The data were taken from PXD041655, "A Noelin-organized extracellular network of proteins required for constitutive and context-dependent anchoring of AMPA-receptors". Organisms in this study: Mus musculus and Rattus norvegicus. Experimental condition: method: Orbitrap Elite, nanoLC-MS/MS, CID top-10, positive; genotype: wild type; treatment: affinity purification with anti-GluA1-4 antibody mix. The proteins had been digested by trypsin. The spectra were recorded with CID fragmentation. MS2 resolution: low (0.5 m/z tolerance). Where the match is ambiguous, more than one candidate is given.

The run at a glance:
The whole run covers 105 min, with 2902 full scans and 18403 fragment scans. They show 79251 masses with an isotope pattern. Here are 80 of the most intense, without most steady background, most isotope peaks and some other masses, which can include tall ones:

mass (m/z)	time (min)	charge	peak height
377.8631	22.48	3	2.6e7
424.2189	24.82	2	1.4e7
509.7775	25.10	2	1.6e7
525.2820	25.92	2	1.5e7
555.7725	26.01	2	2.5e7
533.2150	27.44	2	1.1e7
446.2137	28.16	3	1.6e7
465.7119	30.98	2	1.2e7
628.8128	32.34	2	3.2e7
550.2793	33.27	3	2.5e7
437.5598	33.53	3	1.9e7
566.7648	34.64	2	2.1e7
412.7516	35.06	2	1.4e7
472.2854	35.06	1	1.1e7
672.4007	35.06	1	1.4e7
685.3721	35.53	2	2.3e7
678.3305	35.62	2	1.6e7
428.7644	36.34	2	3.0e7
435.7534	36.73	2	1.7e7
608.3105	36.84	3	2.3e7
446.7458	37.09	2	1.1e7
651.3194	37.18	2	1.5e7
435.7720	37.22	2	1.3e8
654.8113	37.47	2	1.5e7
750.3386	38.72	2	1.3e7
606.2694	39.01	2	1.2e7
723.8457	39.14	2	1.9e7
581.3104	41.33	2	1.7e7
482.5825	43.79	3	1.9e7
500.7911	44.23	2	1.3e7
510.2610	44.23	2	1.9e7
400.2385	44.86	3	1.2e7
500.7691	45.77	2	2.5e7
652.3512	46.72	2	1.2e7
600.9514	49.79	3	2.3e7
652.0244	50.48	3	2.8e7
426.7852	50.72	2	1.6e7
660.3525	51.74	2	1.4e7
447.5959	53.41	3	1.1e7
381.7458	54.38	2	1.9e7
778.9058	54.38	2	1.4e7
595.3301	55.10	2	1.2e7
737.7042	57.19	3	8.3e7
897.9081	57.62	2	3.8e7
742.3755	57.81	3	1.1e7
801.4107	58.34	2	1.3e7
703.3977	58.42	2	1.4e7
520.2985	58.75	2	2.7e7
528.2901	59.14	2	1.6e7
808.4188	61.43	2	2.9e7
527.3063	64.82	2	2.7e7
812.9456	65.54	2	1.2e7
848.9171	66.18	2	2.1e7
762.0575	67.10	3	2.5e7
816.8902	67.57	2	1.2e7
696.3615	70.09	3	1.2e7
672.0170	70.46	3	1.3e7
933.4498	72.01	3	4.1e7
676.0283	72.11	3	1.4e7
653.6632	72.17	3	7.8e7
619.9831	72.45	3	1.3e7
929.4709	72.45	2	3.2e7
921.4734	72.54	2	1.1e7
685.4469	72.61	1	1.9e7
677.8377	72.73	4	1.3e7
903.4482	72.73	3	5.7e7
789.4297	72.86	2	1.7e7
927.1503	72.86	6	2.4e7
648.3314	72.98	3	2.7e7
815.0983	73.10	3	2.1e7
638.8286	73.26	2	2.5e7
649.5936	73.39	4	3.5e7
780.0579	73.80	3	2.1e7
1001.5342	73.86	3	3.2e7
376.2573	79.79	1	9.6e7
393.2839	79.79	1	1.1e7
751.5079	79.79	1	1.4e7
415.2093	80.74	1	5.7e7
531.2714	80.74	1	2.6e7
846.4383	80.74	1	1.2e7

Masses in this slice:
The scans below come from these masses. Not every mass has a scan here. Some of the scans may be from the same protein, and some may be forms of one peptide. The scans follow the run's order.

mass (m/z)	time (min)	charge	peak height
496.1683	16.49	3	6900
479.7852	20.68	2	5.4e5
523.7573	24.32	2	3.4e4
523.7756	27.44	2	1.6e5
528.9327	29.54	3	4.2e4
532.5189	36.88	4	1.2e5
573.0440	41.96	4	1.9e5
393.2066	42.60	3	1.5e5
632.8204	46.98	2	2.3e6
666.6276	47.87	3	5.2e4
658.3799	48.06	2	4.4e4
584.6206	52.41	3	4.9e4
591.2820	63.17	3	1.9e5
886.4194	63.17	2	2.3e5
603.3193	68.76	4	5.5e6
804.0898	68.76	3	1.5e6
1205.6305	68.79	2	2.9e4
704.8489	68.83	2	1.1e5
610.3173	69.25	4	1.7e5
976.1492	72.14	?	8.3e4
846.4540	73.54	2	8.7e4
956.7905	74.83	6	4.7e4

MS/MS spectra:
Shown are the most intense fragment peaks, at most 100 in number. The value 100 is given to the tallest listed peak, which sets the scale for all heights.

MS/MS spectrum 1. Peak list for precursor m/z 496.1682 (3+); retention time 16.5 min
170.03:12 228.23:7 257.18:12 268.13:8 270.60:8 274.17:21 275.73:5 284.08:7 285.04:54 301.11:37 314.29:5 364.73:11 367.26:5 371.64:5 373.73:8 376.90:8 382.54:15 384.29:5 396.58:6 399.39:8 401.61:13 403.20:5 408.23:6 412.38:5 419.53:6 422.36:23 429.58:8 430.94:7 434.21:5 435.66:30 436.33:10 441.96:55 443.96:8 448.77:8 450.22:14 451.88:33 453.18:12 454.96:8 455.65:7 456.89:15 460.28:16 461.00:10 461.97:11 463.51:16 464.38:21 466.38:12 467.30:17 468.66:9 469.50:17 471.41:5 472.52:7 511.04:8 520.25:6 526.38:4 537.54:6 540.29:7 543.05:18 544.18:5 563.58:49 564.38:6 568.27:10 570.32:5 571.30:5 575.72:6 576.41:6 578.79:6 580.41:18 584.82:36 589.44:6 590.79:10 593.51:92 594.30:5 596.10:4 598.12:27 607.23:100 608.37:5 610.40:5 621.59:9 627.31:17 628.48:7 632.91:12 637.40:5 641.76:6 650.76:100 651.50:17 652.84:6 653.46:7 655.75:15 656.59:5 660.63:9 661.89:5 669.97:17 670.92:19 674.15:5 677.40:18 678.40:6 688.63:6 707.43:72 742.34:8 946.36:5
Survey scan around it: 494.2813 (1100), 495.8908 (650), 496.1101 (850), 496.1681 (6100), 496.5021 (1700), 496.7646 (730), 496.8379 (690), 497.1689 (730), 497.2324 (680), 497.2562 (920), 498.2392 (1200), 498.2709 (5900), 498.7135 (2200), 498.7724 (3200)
Putative IDs:
1. WSSSHC[Carbamidomethyl]DC[Carbamidomethyl]C[Carbamidomethyl]C[Carbamidomethyl]K - secure, 99%
Source protein: BTB/POZ domain-containing protein KCTD16 (Kctd16, Q5DTY9)
Peak identities: {"274.17": "b2", "371.64": "y5^2", "450.22": "y3-17", "451.88": "y6^2", "467.30": "y3", "520.25": "y7^2", "563.58": "y8^2", "590.79": "b9^2", "607.23": "y9^2", "627.31": "y4", "628.48": "y4 isotope", "650.76": "y10^2", "670.92": "b10^2", "742.34": "y5"}

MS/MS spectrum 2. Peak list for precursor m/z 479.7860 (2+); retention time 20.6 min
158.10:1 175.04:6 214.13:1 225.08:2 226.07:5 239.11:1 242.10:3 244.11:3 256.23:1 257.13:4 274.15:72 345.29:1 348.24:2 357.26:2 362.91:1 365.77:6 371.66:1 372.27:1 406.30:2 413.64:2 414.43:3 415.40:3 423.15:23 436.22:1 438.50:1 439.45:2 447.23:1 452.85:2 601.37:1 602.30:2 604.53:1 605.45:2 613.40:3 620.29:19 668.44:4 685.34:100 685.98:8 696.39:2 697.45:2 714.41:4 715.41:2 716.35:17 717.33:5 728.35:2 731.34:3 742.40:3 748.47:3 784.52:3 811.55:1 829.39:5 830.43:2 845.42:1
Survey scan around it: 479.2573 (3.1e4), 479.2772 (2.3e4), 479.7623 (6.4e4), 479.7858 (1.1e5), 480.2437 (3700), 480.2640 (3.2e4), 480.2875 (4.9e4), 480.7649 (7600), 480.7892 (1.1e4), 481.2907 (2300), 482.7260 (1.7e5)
Putative IDs: unidentified

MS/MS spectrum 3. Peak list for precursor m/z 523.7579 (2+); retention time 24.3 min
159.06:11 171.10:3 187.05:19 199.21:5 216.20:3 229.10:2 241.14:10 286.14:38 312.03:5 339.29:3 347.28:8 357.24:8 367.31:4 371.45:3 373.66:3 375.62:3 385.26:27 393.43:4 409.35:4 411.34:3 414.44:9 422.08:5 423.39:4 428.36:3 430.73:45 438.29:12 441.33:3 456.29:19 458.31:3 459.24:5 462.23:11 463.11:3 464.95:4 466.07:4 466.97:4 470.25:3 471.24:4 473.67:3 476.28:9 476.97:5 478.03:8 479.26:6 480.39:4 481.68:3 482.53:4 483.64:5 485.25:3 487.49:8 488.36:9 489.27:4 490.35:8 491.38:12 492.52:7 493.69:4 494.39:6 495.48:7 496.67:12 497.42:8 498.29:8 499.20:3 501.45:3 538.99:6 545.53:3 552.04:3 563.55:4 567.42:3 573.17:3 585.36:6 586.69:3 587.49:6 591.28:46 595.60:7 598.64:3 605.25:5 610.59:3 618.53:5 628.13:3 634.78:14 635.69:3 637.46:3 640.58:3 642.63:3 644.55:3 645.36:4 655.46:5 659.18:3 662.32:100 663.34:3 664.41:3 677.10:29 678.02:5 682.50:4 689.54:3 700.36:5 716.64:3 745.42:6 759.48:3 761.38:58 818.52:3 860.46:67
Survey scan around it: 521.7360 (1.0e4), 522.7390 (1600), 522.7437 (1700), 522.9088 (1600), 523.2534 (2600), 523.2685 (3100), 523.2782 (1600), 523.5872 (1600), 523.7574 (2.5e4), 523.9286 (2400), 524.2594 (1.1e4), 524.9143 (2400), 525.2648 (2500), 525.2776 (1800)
Putative IDs:
1. SVVVAEDGS[Formyl]R - probable, 85%
Source protein: Gamma-aminobutyric acid receptor subunit alpha-1 (Gabra1, P62812) (or a close relative)
Peak identities: {"159.06": "a2", "187.05": "b2", "286.14": "b3", "347.28": "y3", "357.24": "a4", "367.31": "b4-18", "385.26": "b4", "430.73": "y8^2", "438.29": "b5-18", "456.29": "b5", "462.23": "y4", "463.11": "y4 isotope", "567.42": "b6-18", "585.36": "b6", "591.28": "y5", "662.32": "y6", "663.34": "y6 isotope", "700.36": "b7", "761.38": "y7", "860.46": "y8"}

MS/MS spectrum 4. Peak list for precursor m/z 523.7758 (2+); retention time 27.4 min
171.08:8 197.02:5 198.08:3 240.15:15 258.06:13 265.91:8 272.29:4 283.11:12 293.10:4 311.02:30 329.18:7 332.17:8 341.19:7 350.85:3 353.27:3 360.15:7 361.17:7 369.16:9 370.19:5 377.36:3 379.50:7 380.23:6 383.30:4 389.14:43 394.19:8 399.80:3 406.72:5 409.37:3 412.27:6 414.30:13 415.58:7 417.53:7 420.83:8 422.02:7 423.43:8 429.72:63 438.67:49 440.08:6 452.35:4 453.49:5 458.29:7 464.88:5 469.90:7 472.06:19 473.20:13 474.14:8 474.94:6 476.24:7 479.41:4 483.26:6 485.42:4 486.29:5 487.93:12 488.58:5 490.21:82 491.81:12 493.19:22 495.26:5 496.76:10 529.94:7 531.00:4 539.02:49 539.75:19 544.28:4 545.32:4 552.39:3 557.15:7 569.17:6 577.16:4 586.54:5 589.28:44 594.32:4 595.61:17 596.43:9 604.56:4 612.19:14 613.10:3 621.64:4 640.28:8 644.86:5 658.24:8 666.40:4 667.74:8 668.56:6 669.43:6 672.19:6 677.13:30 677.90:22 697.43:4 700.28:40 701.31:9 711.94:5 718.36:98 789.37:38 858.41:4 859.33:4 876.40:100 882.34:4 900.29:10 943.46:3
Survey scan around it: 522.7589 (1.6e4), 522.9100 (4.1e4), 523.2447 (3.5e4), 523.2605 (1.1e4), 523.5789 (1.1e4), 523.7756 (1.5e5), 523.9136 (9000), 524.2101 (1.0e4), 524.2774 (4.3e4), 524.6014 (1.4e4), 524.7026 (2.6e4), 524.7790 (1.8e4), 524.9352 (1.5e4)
Putative IDs:
1. GLSAT[Formyl]VTGGQK - probable, 90%
Source protein: Myelin proteolipid protein (Plp1, P60202)
Peak identities: {"171.08": "b2", "240.15": "b3-18", "258.06": "b3", "329.18": "b4", "332.17": "y3", "389.14": "y4", "438.67": "y9^2", "440.08": "b5-18", "490.21": "y5", "557.15": "b6", "589.28": "y6", "640.28": "b7-18", "658.24": "b7", "718.36": "y7", "789.37": "y8", "858.41": "y9-18", "859.33": "y9-17", "876.40": "y9", "882.34": "b10-18", "900.29": "b10"}

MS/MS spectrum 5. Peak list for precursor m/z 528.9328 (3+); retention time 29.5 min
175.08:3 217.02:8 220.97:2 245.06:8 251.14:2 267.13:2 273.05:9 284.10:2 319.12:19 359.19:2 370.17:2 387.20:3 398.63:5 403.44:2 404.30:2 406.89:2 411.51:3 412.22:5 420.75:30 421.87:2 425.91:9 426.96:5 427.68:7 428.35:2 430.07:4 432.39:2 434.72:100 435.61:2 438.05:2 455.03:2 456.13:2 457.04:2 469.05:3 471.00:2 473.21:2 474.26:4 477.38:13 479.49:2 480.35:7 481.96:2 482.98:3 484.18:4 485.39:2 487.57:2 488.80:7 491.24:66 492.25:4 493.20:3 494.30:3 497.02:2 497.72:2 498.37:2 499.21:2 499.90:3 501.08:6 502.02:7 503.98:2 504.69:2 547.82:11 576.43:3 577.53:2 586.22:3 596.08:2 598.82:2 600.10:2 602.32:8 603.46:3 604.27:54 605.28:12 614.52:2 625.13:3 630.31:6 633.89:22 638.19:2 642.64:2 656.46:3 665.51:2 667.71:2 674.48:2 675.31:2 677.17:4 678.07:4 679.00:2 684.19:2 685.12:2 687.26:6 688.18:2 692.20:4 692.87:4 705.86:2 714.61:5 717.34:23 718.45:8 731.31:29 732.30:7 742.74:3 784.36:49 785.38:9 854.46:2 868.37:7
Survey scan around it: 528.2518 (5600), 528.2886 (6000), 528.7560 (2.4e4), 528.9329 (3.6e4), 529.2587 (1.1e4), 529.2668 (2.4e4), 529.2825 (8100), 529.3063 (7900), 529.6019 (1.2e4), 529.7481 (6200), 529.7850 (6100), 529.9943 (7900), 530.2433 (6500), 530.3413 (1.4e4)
Putative IDs:
1. RVMSQEHLLGDGSR - secure, 99%
Source protein: Protein shisa-7 (Shisa7, Q8C3Q5)
Peak identities: {"175.08": "y1", "319.12": "y3", "387.20": "b3", "425.91": "b7-18^2", "427.68": "y8^2", "434.72": "b7^2", "474.26": "b4", "491.24": "y5 or b8^2", "547.82": "b9^2", "586.22": "y6-18", "602.32": "b5", "603.46": "b5 isotope", "604.27": "y6", "605.28": "y6 isotope", "633.89": "b11^2", "717.34": "y7", "718.45": "y7 isotope", "731.31": "b6", "732.30": "b6 isotope", "868.37": "b7"}

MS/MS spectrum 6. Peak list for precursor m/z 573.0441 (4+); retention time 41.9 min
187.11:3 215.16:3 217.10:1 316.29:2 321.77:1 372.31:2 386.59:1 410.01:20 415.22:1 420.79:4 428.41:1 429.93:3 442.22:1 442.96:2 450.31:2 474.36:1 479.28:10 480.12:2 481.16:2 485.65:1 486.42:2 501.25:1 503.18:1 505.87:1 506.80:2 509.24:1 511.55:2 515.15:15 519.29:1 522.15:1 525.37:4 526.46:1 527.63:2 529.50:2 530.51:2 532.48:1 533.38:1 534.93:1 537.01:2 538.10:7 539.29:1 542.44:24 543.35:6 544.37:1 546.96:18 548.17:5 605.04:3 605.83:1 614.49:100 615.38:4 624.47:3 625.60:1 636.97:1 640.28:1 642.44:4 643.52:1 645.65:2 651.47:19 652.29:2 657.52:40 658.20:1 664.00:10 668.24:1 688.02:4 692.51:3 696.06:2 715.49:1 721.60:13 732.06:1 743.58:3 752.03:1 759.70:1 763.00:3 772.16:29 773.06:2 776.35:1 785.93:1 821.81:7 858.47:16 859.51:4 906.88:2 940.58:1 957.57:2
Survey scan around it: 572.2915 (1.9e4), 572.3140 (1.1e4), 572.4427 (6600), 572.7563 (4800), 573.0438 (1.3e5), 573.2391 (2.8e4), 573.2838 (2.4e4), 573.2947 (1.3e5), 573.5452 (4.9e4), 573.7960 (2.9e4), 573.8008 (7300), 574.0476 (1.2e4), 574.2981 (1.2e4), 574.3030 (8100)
Putative IDs: no confident match

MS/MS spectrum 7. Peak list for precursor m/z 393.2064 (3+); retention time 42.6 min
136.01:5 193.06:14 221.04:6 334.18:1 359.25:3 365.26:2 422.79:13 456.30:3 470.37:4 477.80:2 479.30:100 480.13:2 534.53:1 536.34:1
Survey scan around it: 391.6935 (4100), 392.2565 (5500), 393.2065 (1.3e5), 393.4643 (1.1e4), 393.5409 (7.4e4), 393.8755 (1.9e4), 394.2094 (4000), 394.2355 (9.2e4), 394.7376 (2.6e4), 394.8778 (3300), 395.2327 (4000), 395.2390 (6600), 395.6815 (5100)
Putative IDs:
1. GYLDKLEPS[Formyl]K - uncertain, 40%
Source protein: ATP synthase F(1) complex subunit alpha, mitochondrial (Atp5f1a, Q03265), if the peptide is right
Peak identities: {"136.01": "immonium Y", "193.06": "a2", "221.04": "b2", "334.18": "b3", "359.25": "y3", "422.79": "y7^2", "479.30": "y8^2"}

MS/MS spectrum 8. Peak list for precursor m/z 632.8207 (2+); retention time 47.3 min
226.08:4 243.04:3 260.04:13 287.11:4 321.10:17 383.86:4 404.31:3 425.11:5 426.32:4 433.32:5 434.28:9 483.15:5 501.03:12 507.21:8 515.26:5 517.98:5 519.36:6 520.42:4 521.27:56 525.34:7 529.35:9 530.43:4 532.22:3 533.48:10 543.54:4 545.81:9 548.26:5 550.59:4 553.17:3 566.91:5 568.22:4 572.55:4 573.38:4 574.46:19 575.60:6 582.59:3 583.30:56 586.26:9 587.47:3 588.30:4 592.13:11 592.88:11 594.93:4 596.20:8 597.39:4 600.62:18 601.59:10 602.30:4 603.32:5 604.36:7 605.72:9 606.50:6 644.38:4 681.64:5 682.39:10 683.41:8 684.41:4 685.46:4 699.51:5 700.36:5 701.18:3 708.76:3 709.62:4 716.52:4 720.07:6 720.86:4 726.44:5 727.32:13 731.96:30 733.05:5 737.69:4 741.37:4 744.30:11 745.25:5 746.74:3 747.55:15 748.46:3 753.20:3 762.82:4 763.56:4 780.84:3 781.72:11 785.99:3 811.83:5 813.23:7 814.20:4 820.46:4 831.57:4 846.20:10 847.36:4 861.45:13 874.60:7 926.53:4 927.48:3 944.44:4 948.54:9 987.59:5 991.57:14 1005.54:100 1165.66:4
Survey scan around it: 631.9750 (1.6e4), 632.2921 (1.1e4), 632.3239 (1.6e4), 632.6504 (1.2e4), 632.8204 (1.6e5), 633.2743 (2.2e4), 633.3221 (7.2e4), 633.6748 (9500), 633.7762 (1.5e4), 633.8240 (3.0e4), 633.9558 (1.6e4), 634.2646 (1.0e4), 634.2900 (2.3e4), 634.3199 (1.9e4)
Putative IDs:
1. VC[Carbamidomethyl]GSNLLSIC[Propionamide]K - favoured, 75%
Source protein: Myelin proteolipid protein (Plp1, P60202), if the peptide is right
Peak identities: {"260.04": "b2", "321.10": "y2", "434.28": "y3", "521.27": "y4", "574.46": "y10-18^2", "583.30": "y10^2", "603.32": "a6", "726.44": "b7-18", "727.32": "b7-17", "744.30": "b7", "745.25": "b7 isotope", "747.55": "y6", "748.46": "y6 isotope", "861.45": "y7", "926.53": "b9-18", "944.44": "b9", "948.54": "y8", "987.59": "y9-18", "1005.54": "y9"}

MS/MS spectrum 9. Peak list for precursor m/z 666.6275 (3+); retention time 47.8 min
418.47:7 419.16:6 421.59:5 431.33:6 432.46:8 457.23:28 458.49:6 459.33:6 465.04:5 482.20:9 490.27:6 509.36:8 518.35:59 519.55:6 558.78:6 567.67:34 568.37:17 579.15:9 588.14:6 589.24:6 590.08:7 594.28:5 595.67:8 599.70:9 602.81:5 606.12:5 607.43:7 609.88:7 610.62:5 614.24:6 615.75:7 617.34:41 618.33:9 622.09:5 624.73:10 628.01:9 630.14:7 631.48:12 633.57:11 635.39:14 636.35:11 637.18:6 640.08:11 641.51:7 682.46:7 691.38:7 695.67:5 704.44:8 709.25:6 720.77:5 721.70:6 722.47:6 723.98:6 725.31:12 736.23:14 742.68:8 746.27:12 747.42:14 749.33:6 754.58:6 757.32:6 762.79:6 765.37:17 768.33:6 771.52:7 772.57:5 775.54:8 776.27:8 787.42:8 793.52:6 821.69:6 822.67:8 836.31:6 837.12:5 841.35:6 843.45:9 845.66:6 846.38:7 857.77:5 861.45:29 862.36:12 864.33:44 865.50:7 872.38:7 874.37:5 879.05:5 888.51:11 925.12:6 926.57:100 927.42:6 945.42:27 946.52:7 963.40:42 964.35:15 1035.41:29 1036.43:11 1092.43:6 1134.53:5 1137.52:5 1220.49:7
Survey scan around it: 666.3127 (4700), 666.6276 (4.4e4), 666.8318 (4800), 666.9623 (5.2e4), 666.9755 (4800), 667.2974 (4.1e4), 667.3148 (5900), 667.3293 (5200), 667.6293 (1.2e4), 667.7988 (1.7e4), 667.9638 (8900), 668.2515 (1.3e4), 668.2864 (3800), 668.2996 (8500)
Putative IDs:
1. FQMTQEVVC[Propionamide]DEC[Carbamidomethyl]PNVK - probable, 90%
Source protein: DnaJ homolog subfamily B member 11 (Dnajb11, Q99KV1)
Peak identities: {"457.23": "y4", "482.20": "b8^2", "509.36": "y8-18^2", "518.35": "y8^2", "567.67": "y9^2", "617.34": "y5", "618.33": "y5 isotope", "746.27": "y6", "765.37": "b6", "843.45": "y7-18", "846.38": "b7-18", "861.45": "y7", "862.36": "y7 isotope", "864.33": "b7", "865.50": "b7 isotope", "926.57": "b15^2", "945.42": "b8-18", "946.52": "b8-18 isotope", "963.40": "b8", "964.35": "b8 isotope", "1035.41": "y8", "1036.43": "y8 isotope", "1134.53": "y9", "1137.52": "b9"}

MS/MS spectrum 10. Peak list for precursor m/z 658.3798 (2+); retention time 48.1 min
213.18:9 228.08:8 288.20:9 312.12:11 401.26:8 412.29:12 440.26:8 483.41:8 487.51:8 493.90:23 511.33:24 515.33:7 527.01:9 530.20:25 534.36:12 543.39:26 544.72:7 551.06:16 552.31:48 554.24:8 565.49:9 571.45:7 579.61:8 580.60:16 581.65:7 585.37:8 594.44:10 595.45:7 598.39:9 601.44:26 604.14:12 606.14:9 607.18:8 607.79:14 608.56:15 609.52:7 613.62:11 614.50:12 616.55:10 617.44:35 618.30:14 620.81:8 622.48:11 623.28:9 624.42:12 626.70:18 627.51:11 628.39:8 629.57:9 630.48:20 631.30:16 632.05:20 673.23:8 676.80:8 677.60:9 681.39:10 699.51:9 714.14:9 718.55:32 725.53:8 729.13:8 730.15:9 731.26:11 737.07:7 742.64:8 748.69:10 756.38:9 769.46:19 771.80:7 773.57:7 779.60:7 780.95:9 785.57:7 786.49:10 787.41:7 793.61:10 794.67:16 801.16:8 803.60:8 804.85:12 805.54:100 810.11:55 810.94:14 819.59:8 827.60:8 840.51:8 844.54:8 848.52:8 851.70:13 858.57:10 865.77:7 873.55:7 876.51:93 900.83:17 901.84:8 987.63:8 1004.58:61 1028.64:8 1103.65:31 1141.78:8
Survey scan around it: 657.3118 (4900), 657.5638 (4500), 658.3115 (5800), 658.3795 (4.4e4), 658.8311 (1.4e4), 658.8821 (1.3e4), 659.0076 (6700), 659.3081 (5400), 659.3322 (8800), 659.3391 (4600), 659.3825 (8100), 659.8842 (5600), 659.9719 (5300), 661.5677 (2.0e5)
Putative IDs:
1. VIVQASTSELLR - secure, 99%
Source protein: Cyclin-dependent kinase 5 activator 1 (Cdk5r1, P61809)
Peak identities: {"213.18": "b2", "288.20": "y2", "312.12": "b3", "401.26": "y3", "412.29": "a4", "440.26": "b4", "483.41": "a5", "511.33": "b5", "552.31": "y10^2", "598.39": "b6", "617.44": "y5", "618.30": "y5 isotope", "681.39": "b7-18", "699.51": "b7", "718.55": "y6", "769.46": "b8-17", "786.49": "b8", "805.54": "y7", "876.51": "y8", "987.63": "y9-17", "1004.58": "y9", "1028.64": "b10", "1103.65": "y10", "1141.78": "b11"}

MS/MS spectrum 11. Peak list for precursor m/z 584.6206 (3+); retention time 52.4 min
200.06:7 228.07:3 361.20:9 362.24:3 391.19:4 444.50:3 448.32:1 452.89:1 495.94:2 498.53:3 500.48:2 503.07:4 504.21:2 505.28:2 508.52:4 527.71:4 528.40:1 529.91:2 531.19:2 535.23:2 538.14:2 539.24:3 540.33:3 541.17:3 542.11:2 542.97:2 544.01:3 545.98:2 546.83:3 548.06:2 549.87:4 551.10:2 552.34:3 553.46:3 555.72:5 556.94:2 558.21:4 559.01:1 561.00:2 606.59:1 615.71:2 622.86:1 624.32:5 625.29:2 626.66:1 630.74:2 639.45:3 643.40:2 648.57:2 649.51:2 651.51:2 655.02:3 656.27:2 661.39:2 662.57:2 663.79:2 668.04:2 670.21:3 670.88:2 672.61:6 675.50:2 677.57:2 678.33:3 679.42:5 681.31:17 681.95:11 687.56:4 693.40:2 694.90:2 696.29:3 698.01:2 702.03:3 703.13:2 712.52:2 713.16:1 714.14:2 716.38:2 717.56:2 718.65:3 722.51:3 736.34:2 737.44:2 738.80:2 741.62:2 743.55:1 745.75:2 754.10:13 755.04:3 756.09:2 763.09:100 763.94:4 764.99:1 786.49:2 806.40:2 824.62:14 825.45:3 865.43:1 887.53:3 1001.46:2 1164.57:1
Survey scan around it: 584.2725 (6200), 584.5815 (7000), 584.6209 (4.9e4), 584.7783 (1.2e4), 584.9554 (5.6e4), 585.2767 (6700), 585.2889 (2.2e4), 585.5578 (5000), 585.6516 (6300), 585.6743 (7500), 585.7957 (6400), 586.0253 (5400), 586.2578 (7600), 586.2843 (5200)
Putative IDs:
1. NLYNTMKPSNLDWR - secure, 98%
Source protein: a variant or close relative of Protein shisa-7 (Shisa7, Q8C3Q5)
Peak identities: {"200.06": "a2", "228.07": "b2", "361.20": "y2", "362.24": "y2 isotope", "391.19": "b3", "624.32": "y10^2", "681.31": "y11^2", "696.29": "b12^2", "737.44": "b6", "754.10": "y12-18^2", "763.09": "y12^2", "887.53": "y7"}

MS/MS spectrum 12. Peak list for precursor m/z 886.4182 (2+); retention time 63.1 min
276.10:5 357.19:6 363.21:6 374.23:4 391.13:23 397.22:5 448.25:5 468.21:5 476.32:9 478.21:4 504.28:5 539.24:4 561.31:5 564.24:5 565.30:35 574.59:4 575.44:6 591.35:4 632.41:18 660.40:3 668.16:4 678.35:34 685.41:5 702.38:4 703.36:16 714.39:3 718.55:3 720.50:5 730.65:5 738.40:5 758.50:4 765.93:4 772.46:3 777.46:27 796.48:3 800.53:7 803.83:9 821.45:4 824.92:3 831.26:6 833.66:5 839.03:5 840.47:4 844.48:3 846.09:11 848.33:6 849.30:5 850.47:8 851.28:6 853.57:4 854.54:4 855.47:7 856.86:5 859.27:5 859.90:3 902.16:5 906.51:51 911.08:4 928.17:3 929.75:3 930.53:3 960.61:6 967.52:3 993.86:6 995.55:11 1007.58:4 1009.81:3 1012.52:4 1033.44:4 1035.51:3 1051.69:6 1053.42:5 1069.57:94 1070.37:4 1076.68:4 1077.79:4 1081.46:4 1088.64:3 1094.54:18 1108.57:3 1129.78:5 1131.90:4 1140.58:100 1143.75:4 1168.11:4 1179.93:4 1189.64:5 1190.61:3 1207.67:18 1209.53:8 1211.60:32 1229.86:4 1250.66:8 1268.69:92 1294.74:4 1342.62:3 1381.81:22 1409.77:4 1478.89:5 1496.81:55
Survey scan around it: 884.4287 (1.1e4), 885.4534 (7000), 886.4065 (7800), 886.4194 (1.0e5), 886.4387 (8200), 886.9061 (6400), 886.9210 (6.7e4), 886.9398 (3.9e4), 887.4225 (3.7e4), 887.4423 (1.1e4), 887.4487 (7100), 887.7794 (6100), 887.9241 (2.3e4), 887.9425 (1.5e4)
Putative IDs:
1. FQDLGAAYEVLSDSEK - secure, 99%
Source protein: DnaJ homolog subfamily B member 11 (Dnajb11, Q99KV1)
Peak identities: {"374.23": "b3-17", "391.13": "b3", "476.32": "a4", "478.21": "y4", "504.28": "b4", "561.31": "b5", "565.30": "y5", "632.41": "b6", "660.40": "y6-18", "678.35": "y6", "685.41": "b7-18", "703.36": "b7", "777.46": "y7", "906.51": "y8", "967.52": "a9", "995.55": "b9", "1069.57": "y9", "1094.54": "b10", "1140.58": "y10", "1189.64": "b11-18", "1207.67": "b11", "1211.60": "y11", "1250.66": "y12-18", "1268.69": "y12", "1294.74": "b12", "1381.81": "y13", "1409.77": "b13", "1496.81": "y14"}

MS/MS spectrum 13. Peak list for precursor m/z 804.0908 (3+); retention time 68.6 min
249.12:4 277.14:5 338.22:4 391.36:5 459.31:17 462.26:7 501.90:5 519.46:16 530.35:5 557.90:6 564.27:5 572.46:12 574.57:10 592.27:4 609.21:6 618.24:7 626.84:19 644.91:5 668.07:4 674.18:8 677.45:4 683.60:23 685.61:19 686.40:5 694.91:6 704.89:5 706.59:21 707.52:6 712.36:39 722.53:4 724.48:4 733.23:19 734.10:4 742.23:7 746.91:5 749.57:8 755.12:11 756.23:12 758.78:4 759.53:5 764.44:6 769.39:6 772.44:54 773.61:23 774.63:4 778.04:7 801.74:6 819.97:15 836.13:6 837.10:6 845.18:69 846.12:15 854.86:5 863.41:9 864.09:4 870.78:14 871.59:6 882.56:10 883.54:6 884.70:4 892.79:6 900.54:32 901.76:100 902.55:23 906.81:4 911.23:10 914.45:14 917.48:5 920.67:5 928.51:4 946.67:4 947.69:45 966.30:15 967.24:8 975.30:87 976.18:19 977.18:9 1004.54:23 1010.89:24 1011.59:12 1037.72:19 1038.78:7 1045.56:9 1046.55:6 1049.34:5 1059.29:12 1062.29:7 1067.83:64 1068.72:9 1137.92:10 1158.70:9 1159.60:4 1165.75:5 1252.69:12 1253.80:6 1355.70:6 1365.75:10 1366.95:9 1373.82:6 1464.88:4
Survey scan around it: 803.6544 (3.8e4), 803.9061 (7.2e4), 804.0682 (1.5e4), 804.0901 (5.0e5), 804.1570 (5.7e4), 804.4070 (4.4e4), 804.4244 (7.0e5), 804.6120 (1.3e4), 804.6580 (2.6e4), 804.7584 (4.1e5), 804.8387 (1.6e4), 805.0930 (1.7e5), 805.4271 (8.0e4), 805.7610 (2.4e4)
Putative IDs:
1. FENAFLSHVISQHQSLLGNIR - secure, 99%
Source protein: ATP synthase F(1) complex subunit alpha, mitochondrial (Atp5f1a, Q03265)
Peak identities: {"249.12": "a2", "277.14": "b2", "391.36": "b3", "459.31": "y4", "462.26": "b4", "519.46": "y9^2", "572.46": "y5", "574.57": "y10-18^2", "592.27": "b5-17", "609.21": "b5", "626.84": "y11^2", "683.60": "y12^2", "685.61": "y6", "712.36": "y19^3", "722.53": "b6", "733.23": "y13^2", "756.23": "b13^2", "772.44": "y7", "773.61": "y7 isotope", "801.74": "y14^2", "819.97": "b14^2", "845.18": "y15^2", "863.41": "b15^2", "882.56": "y8-18", "900.54": "y8", "901.76": "y16^2", "911.23": "b16-18^2", "928.51": "b8-18", "946.67": "b8", "966.30": "y17-18^2", "975.30": "y17^2", "1010.89": "y18^2", "1037.72": "y9", "1038.78": "y9 isotope", "1045.56": "b9", "1046.55": "b9 isotope", "1062.29": "b19^2", "1067.83": "y19^2", "1158.70": "b10", "1159.60": "b10 isotope", "1165.75": "y10", "1252.69": "y11", "1253.80": "y11 isotope", "1355.70": "b12-18", "1365.75": "y12", "1366.95": "y12 isotope", "1373.82": "b12", "1464.88": "y13"}

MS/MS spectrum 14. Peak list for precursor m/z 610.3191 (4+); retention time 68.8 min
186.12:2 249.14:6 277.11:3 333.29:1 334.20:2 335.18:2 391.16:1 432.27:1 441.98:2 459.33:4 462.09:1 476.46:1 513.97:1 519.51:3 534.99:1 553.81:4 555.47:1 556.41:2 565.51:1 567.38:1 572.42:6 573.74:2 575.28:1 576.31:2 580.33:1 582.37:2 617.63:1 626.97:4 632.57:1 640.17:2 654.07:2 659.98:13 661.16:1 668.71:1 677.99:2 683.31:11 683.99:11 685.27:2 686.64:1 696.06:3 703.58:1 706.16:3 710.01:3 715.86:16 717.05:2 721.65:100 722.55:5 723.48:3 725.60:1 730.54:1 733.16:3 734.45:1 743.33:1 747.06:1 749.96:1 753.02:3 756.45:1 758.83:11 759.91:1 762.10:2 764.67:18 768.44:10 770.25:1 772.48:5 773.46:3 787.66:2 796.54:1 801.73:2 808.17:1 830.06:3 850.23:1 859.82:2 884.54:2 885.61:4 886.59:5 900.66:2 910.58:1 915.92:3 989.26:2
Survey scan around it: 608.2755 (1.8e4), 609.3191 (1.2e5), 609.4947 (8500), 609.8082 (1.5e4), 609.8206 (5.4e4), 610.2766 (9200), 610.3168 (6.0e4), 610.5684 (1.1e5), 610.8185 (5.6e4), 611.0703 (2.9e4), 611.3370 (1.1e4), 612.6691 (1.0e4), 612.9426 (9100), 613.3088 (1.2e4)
Compared with scan 13, the neutral mass is about 28.00 Da heavier. The peaks in common include that scan's b2, y4, y5, y7, y9^2, y11^2, y12^2 and y13^2. Shifted by that mass, divided by the ion's charge: scan 13's y17^2 to 989.26, y19^3 to 721.65.
Putative IDs:
1. FENAFLS[Formyl]HVISQHQSLLGNIR - favoured, 80%
Source protein: ATP synthase F(1) complex subunit alpha, mitochondrial (Atp5f1a, Q03265), if the peptide is right
Peak identities: {"249.14": "a2", "277.11": "b2", "459.33": "y4", "519.51": "y9^2", "572.42": "y5", "626.97": "y11^2", "659.98": "y17^3", "683.31": "y12^2", "715.86": "y19-17^3 or y19-18^3", "721.65": "y19^3", "733.16": "y13^2", "758.83": "y20-18^3 or y20-17^3", "764.67": "y20^3", "772.48": "y7", "773.46": "y7 isotope", "989.26": "y17^2"}

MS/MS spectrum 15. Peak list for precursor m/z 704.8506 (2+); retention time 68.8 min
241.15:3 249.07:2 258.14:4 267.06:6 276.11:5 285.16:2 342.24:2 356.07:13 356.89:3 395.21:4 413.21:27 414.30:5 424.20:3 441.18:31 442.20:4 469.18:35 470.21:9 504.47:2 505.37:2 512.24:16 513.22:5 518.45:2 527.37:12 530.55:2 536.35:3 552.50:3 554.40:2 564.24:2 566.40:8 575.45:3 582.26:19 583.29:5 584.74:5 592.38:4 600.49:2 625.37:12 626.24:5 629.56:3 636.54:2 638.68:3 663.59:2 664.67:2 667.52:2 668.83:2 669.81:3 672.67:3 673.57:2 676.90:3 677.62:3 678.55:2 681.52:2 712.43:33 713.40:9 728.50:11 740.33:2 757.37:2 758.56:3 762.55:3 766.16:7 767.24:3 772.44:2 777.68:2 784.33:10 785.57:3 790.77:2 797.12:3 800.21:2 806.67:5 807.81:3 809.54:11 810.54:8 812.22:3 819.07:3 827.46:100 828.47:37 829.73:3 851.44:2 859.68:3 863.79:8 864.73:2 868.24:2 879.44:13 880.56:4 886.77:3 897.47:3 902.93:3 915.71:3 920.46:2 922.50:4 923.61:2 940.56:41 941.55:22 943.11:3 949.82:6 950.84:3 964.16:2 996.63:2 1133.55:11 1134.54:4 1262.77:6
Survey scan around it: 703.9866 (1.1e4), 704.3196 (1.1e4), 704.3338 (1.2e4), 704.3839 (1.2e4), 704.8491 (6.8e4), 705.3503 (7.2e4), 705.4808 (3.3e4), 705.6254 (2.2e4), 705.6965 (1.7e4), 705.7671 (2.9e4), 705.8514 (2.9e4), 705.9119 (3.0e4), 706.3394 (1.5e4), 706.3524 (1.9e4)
Putative IDs:
1. [Gln->pyro-Glu]-QEDLLDSLVHEK - secure, 99%
Source protein: Transmembrane protein 179 (Tmem179, Q8BHH9)
Peak identities: {"241.15": "b2", "258.14": "y2-18", "276.11": "y2", "356.07": "b3", "395.21": "y3-18", "413.21": "y3", "441.18": "a4", "469.18": "b4", "470.21": "b4 isotope", "512.24": "y4", "513.22": "y4 isotope", "527.37": "y9^2", "564.24": "b5-18", "582.26": "b5", "583.29": "b5 isotope", "625.37": "y5", "626.24": "y5 isotope", "712.43": "y6", "713.40": "y6 isotope", "784.33": "b7", "827.46": "y7", "828.47": "y7 isotope", "879.44": "b8-18", "880.56": "b8-18 isotope", "897.47": "b8", "922.50": "y8-18", "940.56": "y8", "941.55": "y8 isotope", "996.63": "b9", "1133.55": "b10", "1134.54": "b10 isotope"}

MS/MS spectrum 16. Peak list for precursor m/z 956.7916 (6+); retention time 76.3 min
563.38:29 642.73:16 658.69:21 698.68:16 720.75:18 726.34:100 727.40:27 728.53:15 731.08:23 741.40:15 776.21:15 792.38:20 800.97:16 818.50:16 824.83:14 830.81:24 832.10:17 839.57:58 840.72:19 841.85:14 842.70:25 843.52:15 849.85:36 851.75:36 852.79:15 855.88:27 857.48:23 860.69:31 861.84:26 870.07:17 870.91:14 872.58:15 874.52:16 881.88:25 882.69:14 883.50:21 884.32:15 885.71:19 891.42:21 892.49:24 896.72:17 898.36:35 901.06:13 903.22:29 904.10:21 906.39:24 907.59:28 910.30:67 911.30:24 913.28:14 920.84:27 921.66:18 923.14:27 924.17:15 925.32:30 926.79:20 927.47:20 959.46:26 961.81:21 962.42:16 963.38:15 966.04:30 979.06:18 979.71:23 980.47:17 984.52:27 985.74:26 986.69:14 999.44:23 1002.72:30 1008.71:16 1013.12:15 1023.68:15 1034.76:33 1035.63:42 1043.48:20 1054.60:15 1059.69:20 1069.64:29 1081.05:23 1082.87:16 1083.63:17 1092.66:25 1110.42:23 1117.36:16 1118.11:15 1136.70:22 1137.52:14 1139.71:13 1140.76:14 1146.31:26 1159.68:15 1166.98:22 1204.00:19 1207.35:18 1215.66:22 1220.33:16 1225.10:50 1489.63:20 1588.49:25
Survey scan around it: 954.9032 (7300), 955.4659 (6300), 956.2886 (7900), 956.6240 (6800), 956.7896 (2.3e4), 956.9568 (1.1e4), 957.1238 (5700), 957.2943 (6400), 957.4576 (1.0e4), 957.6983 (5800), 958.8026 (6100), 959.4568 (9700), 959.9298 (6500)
Putative IDs: not identified

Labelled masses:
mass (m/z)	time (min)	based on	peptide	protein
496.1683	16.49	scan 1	WSSSHC[Carbamidomethyl]DC[Carbamidomethyl]C[Carbamidomethyl]C[Carbamidomethyl]K	Kctd16
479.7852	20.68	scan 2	unknown	-
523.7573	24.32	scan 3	SVVVAEDGS[Formyl]R	Gabra1 (or a close relative)
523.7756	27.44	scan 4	GLSAT[Formyl]VTGGQK	Plp1
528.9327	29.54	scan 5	RVMSQEHLLGDGSR	Shisa7
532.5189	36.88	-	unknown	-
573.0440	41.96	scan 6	unknown	-
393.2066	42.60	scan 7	GYLDKLEPS[Formyl]K (only a guess)	Atp5f1a, if the peptide is right
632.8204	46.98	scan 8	VC[Carbamidomethyl]GSNLLSIC[Propionamide]K (uncertain)	Plp1, if the peptide is right
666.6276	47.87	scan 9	FQMTQEVVC[Propionamide]DEC[Carbamidomethyl]PNVK	Dnajb11
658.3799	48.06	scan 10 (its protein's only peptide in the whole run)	VIVQASTSELLR	Cdk5r1 (rests on one peptide)
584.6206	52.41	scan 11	NLYNTMKPSNLDWR	a variant or close relative of Shisa7
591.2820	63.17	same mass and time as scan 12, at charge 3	FQDLGAAYEVLSDSEK	Dnajb11
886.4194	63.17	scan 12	FQDLGAAYEVLSDSEK	Dnajb11
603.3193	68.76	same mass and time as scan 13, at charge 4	FENAFLSHVISQHQSLLGNIR	Atp5f1a
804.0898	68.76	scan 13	FENAFLSHVISQHQSLLGNIR	Atp5f1a
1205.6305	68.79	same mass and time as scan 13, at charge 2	FENAFLSHVISQHQSLLGNIR	Atp5f1a
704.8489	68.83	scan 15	[Gln->pyro-Glu]-QEDLLDSLVHEK	Tmem179
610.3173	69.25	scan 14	FENAFLS[Formyl]HVISQHQSLLGNIR (uncertain)	Atp5f1a, if the peptide is right
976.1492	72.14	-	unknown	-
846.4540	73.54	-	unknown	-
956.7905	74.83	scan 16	unknown	-

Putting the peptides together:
- Scans 5 and 11: 2 peptides of Protein shisa-7 (Shisa7, Q8C3Q5) or of its close relatives.
- Scans 9 and 12: 2 peptides of DnaJ homolog subfamily B member 11 (Dnajb11, Q99KV1). These scans cover residues 67-82 and 185-200 of its 358 residues.